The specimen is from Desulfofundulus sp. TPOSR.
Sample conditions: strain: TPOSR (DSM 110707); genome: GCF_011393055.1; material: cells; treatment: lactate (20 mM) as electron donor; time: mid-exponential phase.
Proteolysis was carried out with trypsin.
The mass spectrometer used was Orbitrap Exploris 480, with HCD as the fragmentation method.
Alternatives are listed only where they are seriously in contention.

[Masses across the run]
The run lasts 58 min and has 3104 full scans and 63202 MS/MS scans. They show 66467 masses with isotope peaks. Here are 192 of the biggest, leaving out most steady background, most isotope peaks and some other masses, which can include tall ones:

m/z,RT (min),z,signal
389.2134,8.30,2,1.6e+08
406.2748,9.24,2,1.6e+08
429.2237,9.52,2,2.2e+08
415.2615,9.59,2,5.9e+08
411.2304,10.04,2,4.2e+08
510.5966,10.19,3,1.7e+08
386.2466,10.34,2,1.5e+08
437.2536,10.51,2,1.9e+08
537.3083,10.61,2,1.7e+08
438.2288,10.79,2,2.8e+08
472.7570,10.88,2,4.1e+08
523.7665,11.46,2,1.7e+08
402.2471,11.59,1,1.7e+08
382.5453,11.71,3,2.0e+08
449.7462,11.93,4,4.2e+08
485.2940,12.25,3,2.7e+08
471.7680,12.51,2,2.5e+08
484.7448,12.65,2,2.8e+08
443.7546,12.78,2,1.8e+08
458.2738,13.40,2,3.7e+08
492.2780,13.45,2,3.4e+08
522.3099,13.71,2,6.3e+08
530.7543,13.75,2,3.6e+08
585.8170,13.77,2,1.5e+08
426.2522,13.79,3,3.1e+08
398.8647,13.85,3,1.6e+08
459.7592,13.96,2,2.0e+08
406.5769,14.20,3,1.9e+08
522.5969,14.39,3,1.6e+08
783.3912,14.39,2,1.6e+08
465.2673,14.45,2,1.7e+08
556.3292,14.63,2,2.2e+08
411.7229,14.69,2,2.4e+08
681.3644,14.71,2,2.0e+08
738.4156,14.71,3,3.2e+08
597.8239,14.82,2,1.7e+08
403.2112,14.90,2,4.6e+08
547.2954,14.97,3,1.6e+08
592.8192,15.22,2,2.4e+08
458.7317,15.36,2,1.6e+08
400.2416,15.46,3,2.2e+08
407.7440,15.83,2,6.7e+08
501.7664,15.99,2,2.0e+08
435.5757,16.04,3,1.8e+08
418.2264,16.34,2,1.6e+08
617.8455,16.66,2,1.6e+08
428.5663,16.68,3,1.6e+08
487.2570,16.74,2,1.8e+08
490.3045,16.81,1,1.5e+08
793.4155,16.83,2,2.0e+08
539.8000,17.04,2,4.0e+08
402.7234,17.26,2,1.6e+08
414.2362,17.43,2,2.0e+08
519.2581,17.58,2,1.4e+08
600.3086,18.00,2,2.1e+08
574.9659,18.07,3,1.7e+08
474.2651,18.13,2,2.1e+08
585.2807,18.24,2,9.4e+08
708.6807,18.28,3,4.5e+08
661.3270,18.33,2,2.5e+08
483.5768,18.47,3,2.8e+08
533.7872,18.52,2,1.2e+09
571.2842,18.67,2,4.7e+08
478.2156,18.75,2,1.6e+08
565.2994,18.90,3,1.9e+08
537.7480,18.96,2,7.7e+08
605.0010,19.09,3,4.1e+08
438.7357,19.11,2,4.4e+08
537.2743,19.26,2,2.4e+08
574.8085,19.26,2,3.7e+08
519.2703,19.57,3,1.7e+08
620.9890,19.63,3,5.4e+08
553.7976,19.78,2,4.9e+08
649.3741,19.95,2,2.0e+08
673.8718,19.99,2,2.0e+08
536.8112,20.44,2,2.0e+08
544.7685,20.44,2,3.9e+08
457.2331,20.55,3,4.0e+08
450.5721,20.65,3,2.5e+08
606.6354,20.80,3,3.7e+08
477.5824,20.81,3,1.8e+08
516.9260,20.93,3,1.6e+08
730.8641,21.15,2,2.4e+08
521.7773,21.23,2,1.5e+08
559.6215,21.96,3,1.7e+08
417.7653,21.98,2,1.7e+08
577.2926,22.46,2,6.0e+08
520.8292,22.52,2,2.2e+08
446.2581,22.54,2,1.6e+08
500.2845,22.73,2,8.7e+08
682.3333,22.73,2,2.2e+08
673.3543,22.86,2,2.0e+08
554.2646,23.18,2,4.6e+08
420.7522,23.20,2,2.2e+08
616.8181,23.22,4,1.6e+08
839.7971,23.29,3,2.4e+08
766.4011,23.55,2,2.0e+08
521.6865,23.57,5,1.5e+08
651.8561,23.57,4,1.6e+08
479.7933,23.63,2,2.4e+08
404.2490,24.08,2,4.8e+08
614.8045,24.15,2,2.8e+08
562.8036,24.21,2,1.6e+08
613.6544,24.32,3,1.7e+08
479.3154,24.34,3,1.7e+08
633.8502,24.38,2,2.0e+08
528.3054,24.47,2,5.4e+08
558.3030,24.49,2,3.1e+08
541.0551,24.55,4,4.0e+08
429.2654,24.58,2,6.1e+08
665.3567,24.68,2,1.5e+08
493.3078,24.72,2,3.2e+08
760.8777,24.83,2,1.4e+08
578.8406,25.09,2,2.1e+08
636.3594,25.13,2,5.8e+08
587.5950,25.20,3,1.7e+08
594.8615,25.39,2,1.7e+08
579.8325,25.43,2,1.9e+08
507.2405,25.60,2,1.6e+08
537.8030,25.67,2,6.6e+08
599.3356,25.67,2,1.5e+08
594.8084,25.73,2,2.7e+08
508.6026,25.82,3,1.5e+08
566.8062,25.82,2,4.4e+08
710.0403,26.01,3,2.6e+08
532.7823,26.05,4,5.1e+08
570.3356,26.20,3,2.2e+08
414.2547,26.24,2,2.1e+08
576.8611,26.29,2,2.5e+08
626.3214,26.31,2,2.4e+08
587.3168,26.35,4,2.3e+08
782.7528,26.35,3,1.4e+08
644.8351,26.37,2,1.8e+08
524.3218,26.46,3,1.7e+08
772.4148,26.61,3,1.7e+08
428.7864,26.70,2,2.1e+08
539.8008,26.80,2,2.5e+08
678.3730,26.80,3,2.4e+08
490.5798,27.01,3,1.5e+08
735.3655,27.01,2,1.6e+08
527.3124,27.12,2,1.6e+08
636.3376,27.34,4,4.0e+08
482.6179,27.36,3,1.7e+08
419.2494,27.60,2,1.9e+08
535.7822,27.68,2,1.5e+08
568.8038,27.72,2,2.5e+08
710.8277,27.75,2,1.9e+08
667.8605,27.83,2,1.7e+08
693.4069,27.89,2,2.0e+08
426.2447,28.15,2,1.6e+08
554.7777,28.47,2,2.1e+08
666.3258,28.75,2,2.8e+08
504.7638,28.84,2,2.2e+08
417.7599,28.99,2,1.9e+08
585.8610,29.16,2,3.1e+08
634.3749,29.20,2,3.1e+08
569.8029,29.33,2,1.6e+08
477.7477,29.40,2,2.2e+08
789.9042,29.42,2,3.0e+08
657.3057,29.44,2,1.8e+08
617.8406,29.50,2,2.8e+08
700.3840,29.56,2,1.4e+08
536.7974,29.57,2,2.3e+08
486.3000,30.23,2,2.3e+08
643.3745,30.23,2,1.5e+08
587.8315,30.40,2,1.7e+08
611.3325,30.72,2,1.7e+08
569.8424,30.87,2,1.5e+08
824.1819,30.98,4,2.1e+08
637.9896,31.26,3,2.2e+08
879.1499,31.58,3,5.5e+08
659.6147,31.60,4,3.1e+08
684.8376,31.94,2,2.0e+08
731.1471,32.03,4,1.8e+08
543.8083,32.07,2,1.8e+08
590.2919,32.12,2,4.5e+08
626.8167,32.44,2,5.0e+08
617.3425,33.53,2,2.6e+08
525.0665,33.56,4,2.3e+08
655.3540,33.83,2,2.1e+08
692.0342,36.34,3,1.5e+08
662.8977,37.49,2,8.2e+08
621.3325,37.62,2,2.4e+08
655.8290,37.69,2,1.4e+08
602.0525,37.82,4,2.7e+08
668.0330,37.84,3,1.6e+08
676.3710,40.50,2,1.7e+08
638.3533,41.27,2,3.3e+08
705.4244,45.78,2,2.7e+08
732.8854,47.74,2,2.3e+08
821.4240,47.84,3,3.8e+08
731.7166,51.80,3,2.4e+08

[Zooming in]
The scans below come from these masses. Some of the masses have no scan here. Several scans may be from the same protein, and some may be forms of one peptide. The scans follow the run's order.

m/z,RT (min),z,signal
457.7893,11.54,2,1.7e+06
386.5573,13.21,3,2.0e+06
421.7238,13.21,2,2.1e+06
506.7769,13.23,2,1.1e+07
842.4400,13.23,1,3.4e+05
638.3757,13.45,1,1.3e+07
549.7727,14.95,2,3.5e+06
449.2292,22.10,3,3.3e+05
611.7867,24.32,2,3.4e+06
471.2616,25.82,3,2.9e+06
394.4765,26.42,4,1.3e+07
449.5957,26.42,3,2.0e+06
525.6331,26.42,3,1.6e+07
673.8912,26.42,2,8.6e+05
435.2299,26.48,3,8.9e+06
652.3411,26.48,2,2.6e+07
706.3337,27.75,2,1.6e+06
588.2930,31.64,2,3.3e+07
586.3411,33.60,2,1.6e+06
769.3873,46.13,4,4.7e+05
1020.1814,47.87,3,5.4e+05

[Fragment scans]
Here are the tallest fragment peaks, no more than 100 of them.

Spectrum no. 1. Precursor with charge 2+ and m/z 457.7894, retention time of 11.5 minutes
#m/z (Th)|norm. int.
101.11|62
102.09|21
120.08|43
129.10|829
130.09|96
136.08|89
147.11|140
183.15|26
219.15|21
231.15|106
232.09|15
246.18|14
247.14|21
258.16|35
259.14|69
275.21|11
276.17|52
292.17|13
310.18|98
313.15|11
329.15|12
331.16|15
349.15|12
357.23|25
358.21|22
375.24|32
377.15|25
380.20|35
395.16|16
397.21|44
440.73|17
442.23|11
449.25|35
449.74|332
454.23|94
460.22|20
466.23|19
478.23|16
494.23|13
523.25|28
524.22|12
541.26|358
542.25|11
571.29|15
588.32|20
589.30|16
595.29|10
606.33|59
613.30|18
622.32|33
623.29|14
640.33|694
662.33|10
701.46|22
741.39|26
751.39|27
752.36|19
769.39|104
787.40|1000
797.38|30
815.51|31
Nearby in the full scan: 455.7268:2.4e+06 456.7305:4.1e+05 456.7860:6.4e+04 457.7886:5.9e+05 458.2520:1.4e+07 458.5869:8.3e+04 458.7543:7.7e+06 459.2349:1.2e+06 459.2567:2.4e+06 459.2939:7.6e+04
Peak annotations: y1 +K (147.11), y2 +K (275.21), y6 (701.46), y7 +N (815.51), b3 +VND (329.15), b4 +L (442.23), y1-H2O (129.10), y1-NH3 (130.09), K immonium (101.11)
ID: VNDLVVKK
Confidence: probable, 90%
From: Pyruvate, phosphate dikinase (SAMN02745219_00017, A0A1M6A5N3, Desulfofundulus thermosubterraneus)
Probably mixed in: KFVSGSYK (2+, m/z 458.25): b2 (276.17), y2 (310.18), b3 (375.24), y3 (397.21), y4 (454.23), y5 (541.26), b6 (606.33), y6 (640.33), b7 (769.39), y7 (787.40)

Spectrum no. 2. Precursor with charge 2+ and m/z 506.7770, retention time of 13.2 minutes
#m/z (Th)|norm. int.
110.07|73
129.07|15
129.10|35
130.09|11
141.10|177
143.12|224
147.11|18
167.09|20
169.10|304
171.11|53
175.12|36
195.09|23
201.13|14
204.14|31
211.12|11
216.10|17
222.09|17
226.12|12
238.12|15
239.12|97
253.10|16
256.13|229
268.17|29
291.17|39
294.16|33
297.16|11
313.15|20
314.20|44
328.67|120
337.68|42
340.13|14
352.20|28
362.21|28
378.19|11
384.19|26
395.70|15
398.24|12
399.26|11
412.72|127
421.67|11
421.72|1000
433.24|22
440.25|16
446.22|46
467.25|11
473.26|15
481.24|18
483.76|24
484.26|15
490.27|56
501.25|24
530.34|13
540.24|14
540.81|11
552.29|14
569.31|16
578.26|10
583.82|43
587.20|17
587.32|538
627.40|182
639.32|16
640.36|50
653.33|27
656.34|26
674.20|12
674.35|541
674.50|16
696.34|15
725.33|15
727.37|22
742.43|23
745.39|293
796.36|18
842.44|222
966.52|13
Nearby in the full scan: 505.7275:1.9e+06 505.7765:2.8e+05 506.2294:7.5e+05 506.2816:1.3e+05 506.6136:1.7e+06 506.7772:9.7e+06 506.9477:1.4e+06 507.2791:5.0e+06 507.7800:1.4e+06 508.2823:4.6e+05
Peak annotations: y1 +K (147.11), y2 +G (204.14), y3 +S (291.17), y4 +A (362.21), y5 +A (433.24), y6 +G (490.27), y7 +P (587.32), y7 2+ (294.16), y8 +S (674.35), y8 2+ (337.68), y9 +A (745.39), y10 +P (842.44), y10 2+ (421.72), b2 +GL (171.11), b3 +P (268.17), y1-H2O (129.10), y1-NH3 (130.09), y7-H2O (569.31), y8-H2O (656.34), y8-H2O 2+ (328.67), y9-H2O (727.37), y10-H2O 2+ (412.72), a2 (143.12), internal GA (129.07), internal PA-CO (141.10), internal PA (169.10), internal ASG (216.10), internal PGA (226.12), internal PAS-H2O (238.12), internal PAS (256.13), internal PGAA (297.16), internal ASPG (313.15), internal PGAAS (384.19), internal PASPGA (481.24)
ID: GLPASPGAASGK
Confidence: confident, 99%
From: Pyruvate, phosphate dikinase (SAMN02745219_00017, A0A1M6A5N3, Desulfofundulus thermosubterraneus)

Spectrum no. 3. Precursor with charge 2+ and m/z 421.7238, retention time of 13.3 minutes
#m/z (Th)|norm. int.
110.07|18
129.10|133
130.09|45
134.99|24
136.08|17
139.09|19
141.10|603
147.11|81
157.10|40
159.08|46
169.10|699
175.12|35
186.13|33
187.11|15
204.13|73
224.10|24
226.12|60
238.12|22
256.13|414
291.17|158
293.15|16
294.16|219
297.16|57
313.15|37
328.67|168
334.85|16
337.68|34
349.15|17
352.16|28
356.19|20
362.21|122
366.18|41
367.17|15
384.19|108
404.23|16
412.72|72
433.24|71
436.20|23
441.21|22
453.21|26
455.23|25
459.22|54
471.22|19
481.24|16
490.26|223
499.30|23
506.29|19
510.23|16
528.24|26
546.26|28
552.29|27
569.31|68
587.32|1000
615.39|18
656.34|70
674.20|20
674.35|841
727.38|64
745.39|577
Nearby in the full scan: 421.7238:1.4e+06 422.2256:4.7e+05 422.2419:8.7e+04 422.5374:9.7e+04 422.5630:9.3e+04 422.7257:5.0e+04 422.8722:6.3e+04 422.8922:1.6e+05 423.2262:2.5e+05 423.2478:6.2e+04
Relative to scan 2, this peptide measures about 170.11 Da lighter. The two peak together, so the shorter may have broken off the longer in the ion source. The peaks in common include scan 2's y4, y5, y6, y7, y7 2+, y8, y8 2+ and y9.
Peak annotations: y1 +K (147.11), y2 +G (204.13), y3 +S (291.17), y4 +A (362.21), y5 +A (433.24), y6 +G (490.26), y7 +P (587.32), y7 2+ (294.16), y8 +S (674.35), y8 2+ (337.68), y9 +A (745.39), b2 +PA (169.10), b3 +S (256.13), b6 +PGA (481.24), y1-H2O (129.10), y1-NH3 (130.09), y2-H2O (186.13), y2-NH3 (187.11), y7-H2O (569.31), y8-H2O (656.34), y8-H2O 2+ (328.67), y9-H2O (727.38), b3-H2O (238.12), a2 (141.10), prec-H2O 2+ (412.72), internal AS (159.08), internal PGA (226.12), internal PGAA (297.16), internal ASPG (313.15), internal PGAAS (384.19), internal PGAASG (441.21)
ID: PASPGAASGK
Confidence: confident, 99%
From: Pyruvate, phosphate dikinase (SAMN02745219_00017, A0A1M6A5N3, Desulfofundulus thermosubterraneus)

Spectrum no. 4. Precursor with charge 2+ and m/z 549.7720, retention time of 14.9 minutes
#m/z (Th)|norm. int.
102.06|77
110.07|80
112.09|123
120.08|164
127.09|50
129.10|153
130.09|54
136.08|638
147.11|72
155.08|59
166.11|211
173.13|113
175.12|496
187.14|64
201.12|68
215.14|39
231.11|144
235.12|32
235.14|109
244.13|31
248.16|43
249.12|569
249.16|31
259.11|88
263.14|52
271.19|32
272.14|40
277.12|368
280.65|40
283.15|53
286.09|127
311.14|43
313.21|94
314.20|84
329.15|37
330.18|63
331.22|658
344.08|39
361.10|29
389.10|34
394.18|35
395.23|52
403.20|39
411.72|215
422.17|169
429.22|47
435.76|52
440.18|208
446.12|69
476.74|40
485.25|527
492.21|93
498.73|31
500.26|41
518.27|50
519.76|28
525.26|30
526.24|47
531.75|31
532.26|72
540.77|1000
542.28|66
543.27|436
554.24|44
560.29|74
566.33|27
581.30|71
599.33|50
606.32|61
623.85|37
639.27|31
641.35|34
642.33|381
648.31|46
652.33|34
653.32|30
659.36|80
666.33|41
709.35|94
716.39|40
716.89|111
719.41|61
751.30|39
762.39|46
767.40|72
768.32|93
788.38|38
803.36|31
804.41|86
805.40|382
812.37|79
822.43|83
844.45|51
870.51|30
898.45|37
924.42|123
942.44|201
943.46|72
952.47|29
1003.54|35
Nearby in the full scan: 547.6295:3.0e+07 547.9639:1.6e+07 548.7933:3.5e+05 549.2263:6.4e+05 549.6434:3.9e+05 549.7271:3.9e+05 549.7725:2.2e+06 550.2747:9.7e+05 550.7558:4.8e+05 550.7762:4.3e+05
Peak annotations: y1 +R (175.12), y2 +R (331.22), y4 +ND (560.29), y4 2+ (280.65), y5 +V (659.36), y5 2+ (330.18), y6 +Y (822.43), y6 2+ (411.72), y7 2+ +F (485.25), b2 +EF (277.12), b3 +Y (440.18), b6 +VND (768.32), b7 +R (924.42), y2-H2O (313.21), y2-NH3 (314.20), y3-NH3 (429.22), y4-H2O (542.28), y4-NH3 (543.27), y4-NH3 2+ (272.14), y5-H2O (641.35), y5-NH3 (642.33), y6-H2O (804.41), y6-NH3 (805.40), y6-NH3 2+ (403.20), y7-NH3 (952.47), y7-NH3 2+ (476.74), b2-H2O (259.11), b3-H2O (422.17), b6-NH3 (751.30), a1 (102.06), a2 (249.12), prec-H2O 2+ (540.77), internal YV-CO (235.14), internal YV (263.14), internal FY-CO (283.15), internal FY (311.14), internal VND (329.15), internal YVND (492.21), R-NH3 immonium (112.09), F immonium (120.08), Y immonium (136.08)
ID: EFYVNDRR
Confidence: confident, 99%
From: Pyruvate, phosphate dikinase (SAMN02745219_00017, A0A1M6A5N3, Desulfofundulus thermosubterraneus)

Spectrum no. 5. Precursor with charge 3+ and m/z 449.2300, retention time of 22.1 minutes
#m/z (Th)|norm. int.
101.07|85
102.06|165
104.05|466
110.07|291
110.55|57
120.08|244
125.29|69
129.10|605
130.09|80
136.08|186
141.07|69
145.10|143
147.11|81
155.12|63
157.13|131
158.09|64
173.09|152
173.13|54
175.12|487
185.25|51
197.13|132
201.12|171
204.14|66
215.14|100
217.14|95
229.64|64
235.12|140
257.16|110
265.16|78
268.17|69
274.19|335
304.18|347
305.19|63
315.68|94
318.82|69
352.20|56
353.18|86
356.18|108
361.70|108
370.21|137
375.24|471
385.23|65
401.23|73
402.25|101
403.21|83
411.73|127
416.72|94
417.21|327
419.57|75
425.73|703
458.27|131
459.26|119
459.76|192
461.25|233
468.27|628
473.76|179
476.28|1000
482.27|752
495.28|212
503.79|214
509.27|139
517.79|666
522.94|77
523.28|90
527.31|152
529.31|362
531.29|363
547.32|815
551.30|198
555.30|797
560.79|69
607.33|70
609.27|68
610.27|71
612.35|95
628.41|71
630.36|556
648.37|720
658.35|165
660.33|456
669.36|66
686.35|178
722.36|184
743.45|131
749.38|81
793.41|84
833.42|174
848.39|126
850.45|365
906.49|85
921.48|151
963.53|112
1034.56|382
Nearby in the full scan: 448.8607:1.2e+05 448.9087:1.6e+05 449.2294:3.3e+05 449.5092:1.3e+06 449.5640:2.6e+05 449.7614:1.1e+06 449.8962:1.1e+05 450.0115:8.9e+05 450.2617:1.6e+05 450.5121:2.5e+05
Peak annotations: y1 +R (175.12), y2 +V (274.19), y3 +Q (402.25), y4 +E (531.29), y5 +E (660.33), y7 +GM (848.39), b2 +RF (304.18), b3 +P (401.23), b3 2+ (201.12), b5 +PG (555.30), b6 +M (686.35), y1-NH3 (158.09), y2-NH3 (257.16), y3-NH3 (385.23), a5 (527.31), a6 (658.35), Q immonium (101.07), E immonium (102.06), M immonium (104.05), F immonium (120.08)
ID: RFPPGMEEQVR
Confidence: confident, 99%
From: Pyruvate, phosphate dikinase (SAMN02745219_00017, A0A1M6A5N3, Desulfofundulus thermosubterraneus)
Probably mixed in: KILHDDQLAITATTVR (4+, m/z 449.51): y3 (375.24), y4 (476.28), y5 (547.32), y6 (648.37), b7 (850.45), b8 (963.53)

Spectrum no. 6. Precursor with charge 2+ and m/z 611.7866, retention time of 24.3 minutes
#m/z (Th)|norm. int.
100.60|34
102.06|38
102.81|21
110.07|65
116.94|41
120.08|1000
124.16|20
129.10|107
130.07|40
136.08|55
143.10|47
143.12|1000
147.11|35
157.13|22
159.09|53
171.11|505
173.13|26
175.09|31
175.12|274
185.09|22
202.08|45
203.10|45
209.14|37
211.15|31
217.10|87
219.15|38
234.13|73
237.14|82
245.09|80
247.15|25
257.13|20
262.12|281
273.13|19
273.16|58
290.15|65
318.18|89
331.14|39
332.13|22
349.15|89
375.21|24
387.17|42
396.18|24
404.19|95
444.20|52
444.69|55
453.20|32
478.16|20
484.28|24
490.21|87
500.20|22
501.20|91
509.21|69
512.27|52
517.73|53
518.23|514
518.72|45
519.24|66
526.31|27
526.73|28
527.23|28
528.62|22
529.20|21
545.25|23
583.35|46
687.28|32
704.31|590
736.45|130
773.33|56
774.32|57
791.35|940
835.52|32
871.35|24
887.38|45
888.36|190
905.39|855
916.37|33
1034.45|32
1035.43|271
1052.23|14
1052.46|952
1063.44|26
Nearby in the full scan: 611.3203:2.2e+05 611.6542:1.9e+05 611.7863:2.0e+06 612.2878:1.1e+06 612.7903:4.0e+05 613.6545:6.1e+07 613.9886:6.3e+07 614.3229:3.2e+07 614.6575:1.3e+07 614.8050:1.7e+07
Peak annotations: y1 +R (175.12), y2 +D (290.15), y3 +N (404.19), y4 +N (518.23), y5 +W (704.31), y6 +S (791.35), y6 2+ (396.18), y7 +N (905.39), y7 2+ (453.20), y8 +F (1052.46), y8 2+ (526.73), b2 +AV (171.11), b3 +F (318.18), y3-NH3 (387.17), y5-NH3 (687.28), y6-H2O (773.33), y6-NH3 (774.32), y7-H2O (887.38), y7-NH3 (888.36), y7-H2O 2+ (444.20), y8-H2O (1034.45), y8-NH3 (1035.43), y8-H2O 2+ (517.73), a2 (143.12), internal NS (202.08), internal VF-CO (219.15), internal FN-CO (234.13), internal VF (247.15), internal FN (262.12), internal FNS-H2O (331.14), internal FNS (349.15), F immonium (120.08), W immonium (159.09)
ID: AVFNSWNNDR
Confidence: confident, 99%
From: Pyruvate, phosphate dikinase (SAMN02745219_00017, A0A1M6A5N3, Desulfofundulus thermosubterraneus)

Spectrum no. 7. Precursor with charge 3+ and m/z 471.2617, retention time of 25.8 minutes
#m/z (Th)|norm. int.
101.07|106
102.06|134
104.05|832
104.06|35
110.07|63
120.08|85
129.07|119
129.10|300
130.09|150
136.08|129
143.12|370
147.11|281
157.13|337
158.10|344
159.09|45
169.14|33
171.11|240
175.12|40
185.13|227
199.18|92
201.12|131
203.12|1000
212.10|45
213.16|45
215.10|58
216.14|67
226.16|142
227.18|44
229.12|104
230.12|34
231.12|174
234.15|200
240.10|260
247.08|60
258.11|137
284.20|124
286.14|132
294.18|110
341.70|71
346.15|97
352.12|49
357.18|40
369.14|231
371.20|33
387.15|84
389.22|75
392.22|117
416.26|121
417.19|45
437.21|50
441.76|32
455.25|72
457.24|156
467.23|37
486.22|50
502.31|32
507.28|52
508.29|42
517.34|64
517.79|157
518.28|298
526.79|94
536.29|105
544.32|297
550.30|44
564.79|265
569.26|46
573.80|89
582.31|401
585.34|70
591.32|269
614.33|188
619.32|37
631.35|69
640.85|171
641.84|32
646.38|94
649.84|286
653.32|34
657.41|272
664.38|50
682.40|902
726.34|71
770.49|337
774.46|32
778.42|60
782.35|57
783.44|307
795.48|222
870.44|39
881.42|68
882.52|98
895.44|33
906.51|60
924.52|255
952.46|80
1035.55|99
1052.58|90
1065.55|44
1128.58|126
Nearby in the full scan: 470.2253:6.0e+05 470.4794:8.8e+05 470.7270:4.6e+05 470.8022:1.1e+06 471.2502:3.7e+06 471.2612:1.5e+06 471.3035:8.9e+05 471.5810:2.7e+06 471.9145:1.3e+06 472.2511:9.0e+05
Peak annotations: y1 +K (147.11), y2 +S (234.15), y5 +GLI (517.34), y6 +E (646.38), y7 +H (783.44), y7 2+ (392.22), y8 +V (882.52), y8 2+ (441.76), y9 2+ +M (507.28), y10 +D (1128.58), y10 2+ (564.79), y11 2+ +V (614.33), y12 2+ +A (649.84), b2 +IA (185.13), b3 +V (284.20), b8 (895.44), b9 +G (952.46), b10 +L (1065.55), y1-H2O (129.10), y1-NH3 (130.09), y2-H2O (216.14), y12-H2O 2+ (640.85), a2 (157.13), internal AVD (286.14), internal VDM (346.15), internal AVDM (417.19), E immonium (102.06), M immonium (104.05), H immonium (110.07)
ID: IAVDMVHEGLISK
Confidence: confident, 99%
From: Pyruvate, phosphate dikinase (SAMN02745219_00017, A0A1M6A5N3, Desulfofundulus thermosubterraneus)
Probably mixed in: MVEQELPKYFK (3+, m/z 471.25): b2 (231.12), y2 (294.18), y3 (457.24), y4 (585.34), y5 (682.40), y6 (795.48), y7 (924.52), y8 (1052.58)

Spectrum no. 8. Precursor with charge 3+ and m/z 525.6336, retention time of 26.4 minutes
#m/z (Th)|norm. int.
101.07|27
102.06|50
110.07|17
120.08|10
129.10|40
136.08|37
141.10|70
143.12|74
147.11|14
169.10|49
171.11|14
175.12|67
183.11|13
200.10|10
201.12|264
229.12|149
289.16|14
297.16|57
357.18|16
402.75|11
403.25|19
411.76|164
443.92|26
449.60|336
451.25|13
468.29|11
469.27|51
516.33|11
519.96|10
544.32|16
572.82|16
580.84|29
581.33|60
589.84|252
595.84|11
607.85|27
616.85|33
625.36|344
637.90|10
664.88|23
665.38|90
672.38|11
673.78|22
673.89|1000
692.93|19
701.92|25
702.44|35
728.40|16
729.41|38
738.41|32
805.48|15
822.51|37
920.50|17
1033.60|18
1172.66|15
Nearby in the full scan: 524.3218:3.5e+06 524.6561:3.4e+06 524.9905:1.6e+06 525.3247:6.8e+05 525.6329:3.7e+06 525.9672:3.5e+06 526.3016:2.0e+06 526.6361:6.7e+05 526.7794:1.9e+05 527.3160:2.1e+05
Peak annotations: y1 +R (175.12), y6 (822.51), y6 2+ (411.76), y7 2+ +D (469.27), y9 2+ +QL (589.84), y10 2+ +A (625.36), y11 2+ +P (673.89), y11 3+ (449.60), y12 2+ +E (738.41), b2 +VE (229.12), y3-NH3 (451.25), y6-NH3 (805.48), y6-NH3 2+ (403.25), y7-NH3 (920.50), y8-NH3 (1033.60), y9-H2O 2+ (580.84), y9-NH3 2+ (581.33), y10-NH3 2+ (616.85), y11-H2O 2+ (664.88), y11-NH3 2+ (665.38), y12-H2O 2+ (729.41), a2 (201.12), prec-NH3 3+ (519.96), internal PA-CO (141.10), internal PA (169.10), internal AQ (200.10), internal PAQ (297.16), internal QLD (357.18), Q immonium (101.07), E immonium (102.06), H immonium (110.07)
ID: VEPAQLDQLLHRR
Confidence: confident, 99%
From: Pyruvate, phosphate dikinase (SAMN02745219_00017, A0A1M6A5N3, Desulfofundulus thermosubterraneus)

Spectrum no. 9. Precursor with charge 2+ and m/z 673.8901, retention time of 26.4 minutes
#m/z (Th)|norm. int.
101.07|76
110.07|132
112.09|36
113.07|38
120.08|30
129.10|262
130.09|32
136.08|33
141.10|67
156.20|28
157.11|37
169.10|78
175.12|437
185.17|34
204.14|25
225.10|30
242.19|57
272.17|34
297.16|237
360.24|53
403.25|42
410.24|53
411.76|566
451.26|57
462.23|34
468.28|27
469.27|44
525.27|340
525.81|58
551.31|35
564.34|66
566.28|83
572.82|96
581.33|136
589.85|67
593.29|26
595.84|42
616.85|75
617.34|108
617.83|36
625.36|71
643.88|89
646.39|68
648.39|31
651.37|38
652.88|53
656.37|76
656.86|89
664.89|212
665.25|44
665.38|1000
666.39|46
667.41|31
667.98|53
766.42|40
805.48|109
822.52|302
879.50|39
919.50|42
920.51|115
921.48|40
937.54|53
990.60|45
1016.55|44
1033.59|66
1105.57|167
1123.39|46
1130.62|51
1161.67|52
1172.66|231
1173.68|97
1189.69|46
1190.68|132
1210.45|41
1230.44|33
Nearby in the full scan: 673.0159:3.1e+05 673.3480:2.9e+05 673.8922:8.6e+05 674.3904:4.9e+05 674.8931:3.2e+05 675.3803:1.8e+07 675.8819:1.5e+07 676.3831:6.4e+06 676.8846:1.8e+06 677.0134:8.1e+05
Against scan 8, this peptide measures about 228.11 Da lighter. The two peak together, so the shorter may have broken off the longer in the ion source. Recurring here: that scan's y1, y6, y6 2+, y7 2+, y9 2+ and y10 2+.
Peak annotations: y1 +R (175.12), y3 +HR (468.28), y6 +QLL (822.52), y6 2+ (411.76), y7 +D (937.54), y7 2+ (469.27), y8 2+ +L (525.81), y9 2+ +Q (589.85), y10 2+ +A (625.36), b2 +PA (169.10), b3 +Q (297.16), b4 +L (410.24), b5 +D (525.27), b7 +QL (766.42), b8 +L (879.50), b9 +H (1016.55), b10 +R (1172.66), y1-H2O (157.11), y3-NH3 (451.26), y4-NH3 (564.34), y6-NH3 (805.48), y6-NH3 2+ (403.25), y7-NH3 (920.51), y8-NH3 (1033.59), y9-NH3 2+ (581.33), y10-NH3 2+ (616.85), a2 (141.10), prec-H2O 2+ (664.89), prec-NH3 2+ (665.38), Q immonium (101.07), H immonium (110.07), R-NH3 immonium (112.09)
ID: PAQLDQLLHRR
Confidence: confident, 99%
From: Pyruvate, phosphate dikinase (SAMN02745219_00017, A0A1M6A5N3, Desulfofundulus thermosubterraneus)

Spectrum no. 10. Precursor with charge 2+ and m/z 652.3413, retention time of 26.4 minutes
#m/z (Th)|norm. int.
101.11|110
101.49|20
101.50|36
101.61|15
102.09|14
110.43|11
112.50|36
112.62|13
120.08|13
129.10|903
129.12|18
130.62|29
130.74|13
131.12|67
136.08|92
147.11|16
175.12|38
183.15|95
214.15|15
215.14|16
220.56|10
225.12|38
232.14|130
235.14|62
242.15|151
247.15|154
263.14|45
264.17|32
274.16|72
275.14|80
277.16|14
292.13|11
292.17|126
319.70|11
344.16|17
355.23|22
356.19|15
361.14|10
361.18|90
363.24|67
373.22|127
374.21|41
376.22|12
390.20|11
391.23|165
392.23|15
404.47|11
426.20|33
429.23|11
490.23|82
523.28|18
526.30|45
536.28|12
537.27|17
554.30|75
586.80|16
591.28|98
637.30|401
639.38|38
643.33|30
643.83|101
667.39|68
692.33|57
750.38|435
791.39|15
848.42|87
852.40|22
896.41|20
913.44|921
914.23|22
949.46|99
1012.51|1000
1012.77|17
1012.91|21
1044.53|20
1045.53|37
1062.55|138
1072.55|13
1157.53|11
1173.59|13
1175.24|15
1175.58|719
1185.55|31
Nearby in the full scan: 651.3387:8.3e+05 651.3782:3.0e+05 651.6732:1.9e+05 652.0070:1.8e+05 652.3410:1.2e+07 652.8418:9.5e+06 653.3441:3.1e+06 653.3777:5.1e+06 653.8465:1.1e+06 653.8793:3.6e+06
Peak annotations: y1 +R (175.12), y2 +G (232.14), y3 +E (361.18), y4 +E (490.23), y5 +F (637.30), y6 +L (750.38), y7 +Y (913.44), y8 +V (1012.51), y9 +Y (1175.58), b2 +KY (292.17), b3 +V (391.23), b4 +Y (554.30), b5 +L (667.39), b8 +FEE (1072.55), y3-NH3 (344.16), b2-H2O (274.16), b2-NH3 (275.14), b3-H2O (373.22), b3-NH3 (374.21), b4-H2O (536.28), b4-NH3 (537.27), a1 (101.11), a2 (264.17), a3 (363.24), prec-H2O 2+ (643.33), prec-NH3 2+ (643.83), internal YV-CO (235.14), internal YV (263.14), internal YL (277.16), internal VYL (376.22), internal LFE (390.20), F immonium (120.08), Y immonium (136.08)
ID: KYVYLFEEGR
Confidence: confident, 99%
From: Pyruvate, phosphate dikinase (SAMN02745219_00017, A0A1M6A5N3, Desulfofundulus thermosubterraneus)

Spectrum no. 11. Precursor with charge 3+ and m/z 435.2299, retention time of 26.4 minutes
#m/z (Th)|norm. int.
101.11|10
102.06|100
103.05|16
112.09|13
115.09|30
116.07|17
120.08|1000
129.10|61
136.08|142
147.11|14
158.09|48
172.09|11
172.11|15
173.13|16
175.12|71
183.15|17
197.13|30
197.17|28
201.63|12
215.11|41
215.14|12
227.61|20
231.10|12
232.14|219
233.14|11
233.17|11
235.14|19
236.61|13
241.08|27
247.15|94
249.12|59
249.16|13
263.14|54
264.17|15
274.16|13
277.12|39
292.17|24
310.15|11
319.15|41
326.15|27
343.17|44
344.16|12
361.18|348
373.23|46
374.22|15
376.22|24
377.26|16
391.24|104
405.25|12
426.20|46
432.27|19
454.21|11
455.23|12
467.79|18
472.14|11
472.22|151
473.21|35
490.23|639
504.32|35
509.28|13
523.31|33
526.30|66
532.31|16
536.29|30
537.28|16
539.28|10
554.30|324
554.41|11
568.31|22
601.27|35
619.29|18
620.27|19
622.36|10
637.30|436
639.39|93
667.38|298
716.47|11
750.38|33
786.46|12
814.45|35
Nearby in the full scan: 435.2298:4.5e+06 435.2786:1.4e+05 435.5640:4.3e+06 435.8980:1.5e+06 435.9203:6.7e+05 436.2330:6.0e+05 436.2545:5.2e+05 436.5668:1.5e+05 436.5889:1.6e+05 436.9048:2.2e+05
The same neutral mass as scan 10, at another charge and at about the same time. Recurring here: that scan's b4, b5, y1, y2, y3, y4, y5 and y6.
Peak annotations: y1 +R (175.12), y2 +G (232.14), y3 +E (361.18), y4 +E (490.23), y5 +F (637.30), y5 2+ (319.15), y6 +L (750.38), b2 +KY (292.17), b3 +V (391.24), b4 +Y (554.30), b5 +L (667.38), b6 +F (814.45), y1-NH3 (158.09), y2-NH3 (215.11), y3-H2O (343.17), y3-NH3 (344.16), y3-H2O 2+ (172.09), y4-H2O (472.22), y4-H2O 2+ (236.61), y5-H2O (619.29), y5-NH3 (620.27), y5-H2O 2+ (310.15), b2-H2O (274.16), b3-H2O (373.23), b4-H2O (536.29), a1 (101.11), a2 (264.17), a4 (526.30), a5 (639.39), a6 (786.46), internal YV-CO (235.14), internal FE-CO (249.12), internal YV (263.14), internal FE (277.12), internal VYL (376.22), internal YVY (426.20), E immonium (102.06), R-NH3 immonium (112.09), F immonium (120.08), Y immonium (136.08)
ID: KYVYLFEEGR
Confidence: confident, 99%
From: Pyruvate, phosphate dikinase (SAMN02745219_00017, A0A1M6A5N3, Desulfofundulus thermosubterraneus)

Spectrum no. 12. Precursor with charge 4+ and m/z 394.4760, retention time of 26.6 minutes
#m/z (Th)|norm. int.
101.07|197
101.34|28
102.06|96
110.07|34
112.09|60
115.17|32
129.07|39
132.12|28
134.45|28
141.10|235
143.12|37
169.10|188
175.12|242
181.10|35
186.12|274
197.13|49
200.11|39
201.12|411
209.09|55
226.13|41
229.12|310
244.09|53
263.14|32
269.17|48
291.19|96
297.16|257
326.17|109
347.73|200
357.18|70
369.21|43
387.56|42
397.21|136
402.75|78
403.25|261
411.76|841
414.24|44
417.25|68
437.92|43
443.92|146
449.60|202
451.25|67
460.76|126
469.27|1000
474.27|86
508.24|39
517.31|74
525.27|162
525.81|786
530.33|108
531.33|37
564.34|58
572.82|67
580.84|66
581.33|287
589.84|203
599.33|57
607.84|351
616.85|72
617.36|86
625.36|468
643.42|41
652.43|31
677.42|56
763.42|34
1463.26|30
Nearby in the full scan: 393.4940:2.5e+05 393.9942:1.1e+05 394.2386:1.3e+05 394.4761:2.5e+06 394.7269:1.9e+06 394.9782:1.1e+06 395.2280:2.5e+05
Same neutral mass as scan 8, at another charge and at about the same time. The peaks in common include that scan's b2, y1, y6 2+, y7 2+, y9 2+, y10 2+ and y11 3+.
Peak annotations: y1 +R (175.12), y4 2+ +LHR (291.19), y5 2+ +L (347.73), y6 2+ +Q (411.76), y7 2+ +D (469.27), y8 2+ +L (525.81), y9 2+ +Q (589.84), y10 2+ +A (625.36), y10 3+ (417.25), y11 3+ +P (449.60), b2 +VE (229.12), b3 +P (326.17), b4 +A (397.21), b5 +Q (525.27), y3-NH3 (451.25), y3-NH3 2+ (226.13), y4-NH3 (564.34), y5-NH3 (677.42), y6-NH3 2+ (403.25), y7-NH3 2+ (460.76), y8-NH3 2+ (517.31), y9-H2O 2+ (580.84), y9-NH3 2+ (581.33), y10-NH3 2+ (616.85), b5-NH3 (508.24), a2 (201.12), a4 (369.21), internal PA-CO (141.10), internal PA (169.10), internal AQ (200.11), internal DQ (244.09), internal PAQ (297.16), internal QLD (357.18), Q immonium (101.07), E immonium (102.06), H immonium (110.07), R-NH3 immonium (112.09)
ID: VEPAQLDQLLHRR
Confidence: confident, 99%
From: Pyruvate, phosphate dikinase (SAMN02745219_00017, A0A1M6A5N3, Desulfofundulus thermosubterraneus)

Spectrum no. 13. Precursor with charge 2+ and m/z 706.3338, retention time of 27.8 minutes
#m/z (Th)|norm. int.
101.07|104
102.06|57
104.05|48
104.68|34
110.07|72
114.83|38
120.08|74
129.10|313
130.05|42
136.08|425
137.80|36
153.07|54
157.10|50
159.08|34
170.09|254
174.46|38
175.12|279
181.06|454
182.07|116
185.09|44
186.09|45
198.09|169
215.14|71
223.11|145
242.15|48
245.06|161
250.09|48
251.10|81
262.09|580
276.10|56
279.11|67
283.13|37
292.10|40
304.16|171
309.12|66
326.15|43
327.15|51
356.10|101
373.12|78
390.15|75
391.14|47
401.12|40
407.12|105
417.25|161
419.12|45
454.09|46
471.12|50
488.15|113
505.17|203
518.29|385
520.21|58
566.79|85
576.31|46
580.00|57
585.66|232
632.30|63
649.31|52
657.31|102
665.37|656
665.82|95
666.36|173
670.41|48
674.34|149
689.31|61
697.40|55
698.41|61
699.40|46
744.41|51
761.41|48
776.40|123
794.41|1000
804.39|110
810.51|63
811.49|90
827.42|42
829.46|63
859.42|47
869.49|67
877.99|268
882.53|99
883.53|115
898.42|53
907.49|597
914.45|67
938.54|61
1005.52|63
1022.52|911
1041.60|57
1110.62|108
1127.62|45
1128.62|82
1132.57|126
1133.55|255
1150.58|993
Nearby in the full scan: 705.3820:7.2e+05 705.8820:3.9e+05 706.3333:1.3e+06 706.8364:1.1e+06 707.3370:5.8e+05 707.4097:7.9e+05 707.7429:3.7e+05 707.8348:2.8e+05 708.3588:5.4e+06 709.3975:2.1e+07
Peak annotations: y1 +R (175.12), y2 +E (304.16), y3 +I (417.25), y4 +T (518.29), y5 +F (665.37), y6 +E (794.41), y7 +I (907.49), y8 +D (1022.52), y9 +Q (1150.58), y10 2+ +M(ox) (649.31), b2 +NM(ox) (262.09), b3 +Q (390.15), b4 +D (505.17), y6-H2O (776.40), y9-H2O (1132.57), y9-NH3 (1133.55), y9-H2O 2+ (566.79), b2-CH4SO (198.09), b2-NH3 (245.06), b3-CH4SO (326.15), b3-NH3 (373.12), b4-NH3 (488.15), prec-CH4SO 2+ (674.34), internal TI (215.14), internal M(ox)Q (276.10), Q immonium (101.07), E immonium (102.06), M immonium (104.05), F immonium (120.08)
ID: NM(ox)QDIEFTIER
Confidence: confident, 99%
From: Pyruvate, phosphate dikinase (SAMN02745219_00017, A0A1M6A5N3, Desulfofundulus thermosubterraneus)

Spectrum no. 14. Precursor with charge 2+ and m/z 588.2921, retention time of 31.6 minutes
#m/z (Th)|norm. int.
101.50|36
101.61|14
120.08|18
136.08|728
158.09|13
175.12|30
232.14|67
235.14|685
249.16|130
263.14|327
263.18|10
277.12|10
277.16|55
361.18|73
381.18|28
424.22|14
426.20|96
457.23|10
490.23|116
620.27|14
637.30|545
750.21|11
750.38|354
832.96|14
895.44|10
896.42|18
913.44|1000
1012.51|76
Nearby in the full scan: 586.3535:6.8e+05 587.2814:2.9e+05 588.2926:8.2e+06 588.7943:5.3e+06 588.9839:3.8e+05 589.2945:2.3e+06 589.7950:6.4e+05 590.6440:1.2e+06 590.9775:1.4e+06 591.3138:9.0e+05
Relative to scan 11, the neutral mass is about 128.10 Da lighter. The peaks in common include that scan's y1, y2, y3, y4, y5 and y6. Moved by the same mass: scan 11's b3 to 263.14 (b2 here), b4 to 426.20 (b3 here).
Peak annotations: y1 +R (175.12), y2 +G (232.14), y3 +E (361.18), y4 +E (490.23), y5 +F (637.30), y6 +L (750.38), y7 +Y (913.44), y7 2+ (457.23), y8 +V (1012.51), b2 +YV (263.14), b3 +Y (426.20), y1-NH3 (158.09), y5-NH3 (620.27), y7-H2O (895.44), y7-NH3 (896.42), a2 (235.14), internal YL-CO (249.16), internal FE (277.12), internal YL (277.16), internal YLF (424.22), F immonium (120.08), Y immonium (136.08)
ID: YVYLFEEGR
Confidence: confident, 99%
From: Pyruvate, phosphate dikinase (SAMN02745219_00017, A0A1M6A5N3, Desulfofundulus thermosubterraneus)

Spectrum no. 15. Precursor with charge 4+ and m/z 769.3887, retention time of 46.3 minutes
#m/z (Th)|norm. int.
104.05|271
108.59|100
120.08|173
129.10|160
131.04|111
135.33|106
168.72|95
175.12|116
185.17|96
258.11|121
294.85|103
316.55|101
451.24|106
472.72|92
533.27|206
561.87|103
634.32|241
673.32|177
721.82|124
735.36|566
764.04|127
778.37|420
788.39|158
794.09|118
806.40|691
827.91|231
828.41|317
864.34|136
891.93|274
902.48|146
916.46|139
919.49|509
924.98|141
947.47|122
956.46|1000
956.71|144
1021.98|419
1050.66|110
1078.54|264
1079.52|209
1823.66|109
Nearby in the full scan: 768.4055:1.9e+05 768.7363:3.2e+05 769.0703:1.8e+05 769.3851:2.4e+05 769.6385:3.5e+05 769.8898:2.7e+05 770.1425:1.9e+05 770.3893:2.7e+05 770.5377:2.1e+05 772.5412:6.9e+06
Peak annotations: no assignments
ID: not identified

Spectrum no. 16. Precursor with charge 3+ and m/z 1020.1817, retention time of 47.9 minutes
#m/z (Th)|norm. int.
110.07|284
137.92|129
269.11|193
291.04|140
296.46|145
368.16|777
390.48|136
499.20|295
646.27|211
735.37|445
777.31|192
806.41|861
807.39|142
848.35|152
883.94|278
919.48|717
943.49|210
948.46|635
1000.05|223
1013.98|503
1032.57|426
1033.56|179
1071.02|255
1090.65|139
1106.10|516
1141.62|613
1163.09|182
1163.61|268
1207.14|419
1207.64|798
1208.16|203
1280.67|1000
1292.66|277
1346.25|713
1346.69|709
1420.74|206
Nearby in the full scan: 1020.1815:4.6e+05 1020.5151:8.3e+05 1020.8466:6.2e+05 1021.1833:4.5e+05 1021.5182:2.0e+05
Peak annotations: no assignments
ID: unknown

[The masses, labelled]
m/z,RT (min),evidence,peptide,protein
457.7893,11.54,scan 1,VNDLVVKK,"Pyruvate, phosphate dikinase (A0A1M6A5N3)"
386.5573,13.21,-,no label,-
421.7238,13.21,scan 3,PASPGAASGK,"Pyruvate, phosphate dikinase (A0A1M6A5N3)"
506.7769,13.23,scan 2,GLPASPGAASGK,"Pyruvate, phosphate dikinase (A0A1M6A5N3)"
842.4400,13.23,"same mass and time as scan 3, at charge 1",PASPGAASGK,"Pyruvate, phosphate dikinase (A0A1M6A5N3)"
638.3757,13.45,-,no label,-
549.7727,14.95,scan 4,EFYVNDRR,"Pyruvate, phosphate dikinase (A0A1M6A5N3)"
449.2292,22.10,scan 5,RFPPGMEEQVR,"Pyruvate, phosphate dikinase (A0A1M6A5N3)"
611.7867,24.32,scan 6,AVFNSWNNDR,"Pyruvate, phosphate dikinase (A0A1M6A5N3)"
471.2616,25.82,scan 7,IAVDMVHEGLISK,"Pyruvate, phosphate dikinase (A0A1M6A5N3)"
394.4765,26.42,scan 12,VEPAQLDQLLHRR,"Pyruvate, phosphate dikinase (A0A1M6A5N3)"
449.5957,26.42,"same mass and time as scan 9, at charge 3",PAQLDQLLHRR,"Pyruvate, phosphate dikinase (A0A1M6A5N3)"
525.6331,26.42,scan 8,VEPAQLDQLLHRR,"Pyruvate, phosphate dikinase (A0A1M6A5N3)"
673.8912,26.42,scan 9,PAQLDQLLHRR,"Pyruvate, phosphate dikinase (A0A1M6A5N3)"
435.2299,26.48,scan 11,KYVYLFEEGR,"Pyruvate, phosphate dikinase (A0A1M6A5N3)"
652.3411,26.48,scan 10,KYVYLFEEGR,"Pyruvate, phosphate dikinase (A0A1M6A5N3)"
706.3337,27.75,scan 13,NM(ox)QDIEFTIER,"Pyruvate, phosphate dikinase (A0A1M6A5N3)"
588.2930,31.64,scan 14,YVYLFEEGR,"Pyruvate, phosphate dikinase (A0A1M6A5N3)"
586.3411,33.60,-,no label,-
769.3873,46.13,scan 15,no label,-
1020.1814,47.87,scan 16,no label,-

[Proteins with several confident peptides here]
- Scans 1, 2, 3, 4, 5, 6, 7, 8, 9, 10, 11, 12, 13 and 14: 12 peptides of Pyruvate, phosphate dikinase (SAMN02745219_00017, A0A1M6A5N3, Desulfofundulus thermosubterraneus). These scans cover residues 5-14, 51-68, 210-219, 318-328, 349-361, 368-380, 393-404 and 483-490 of its 880 residues.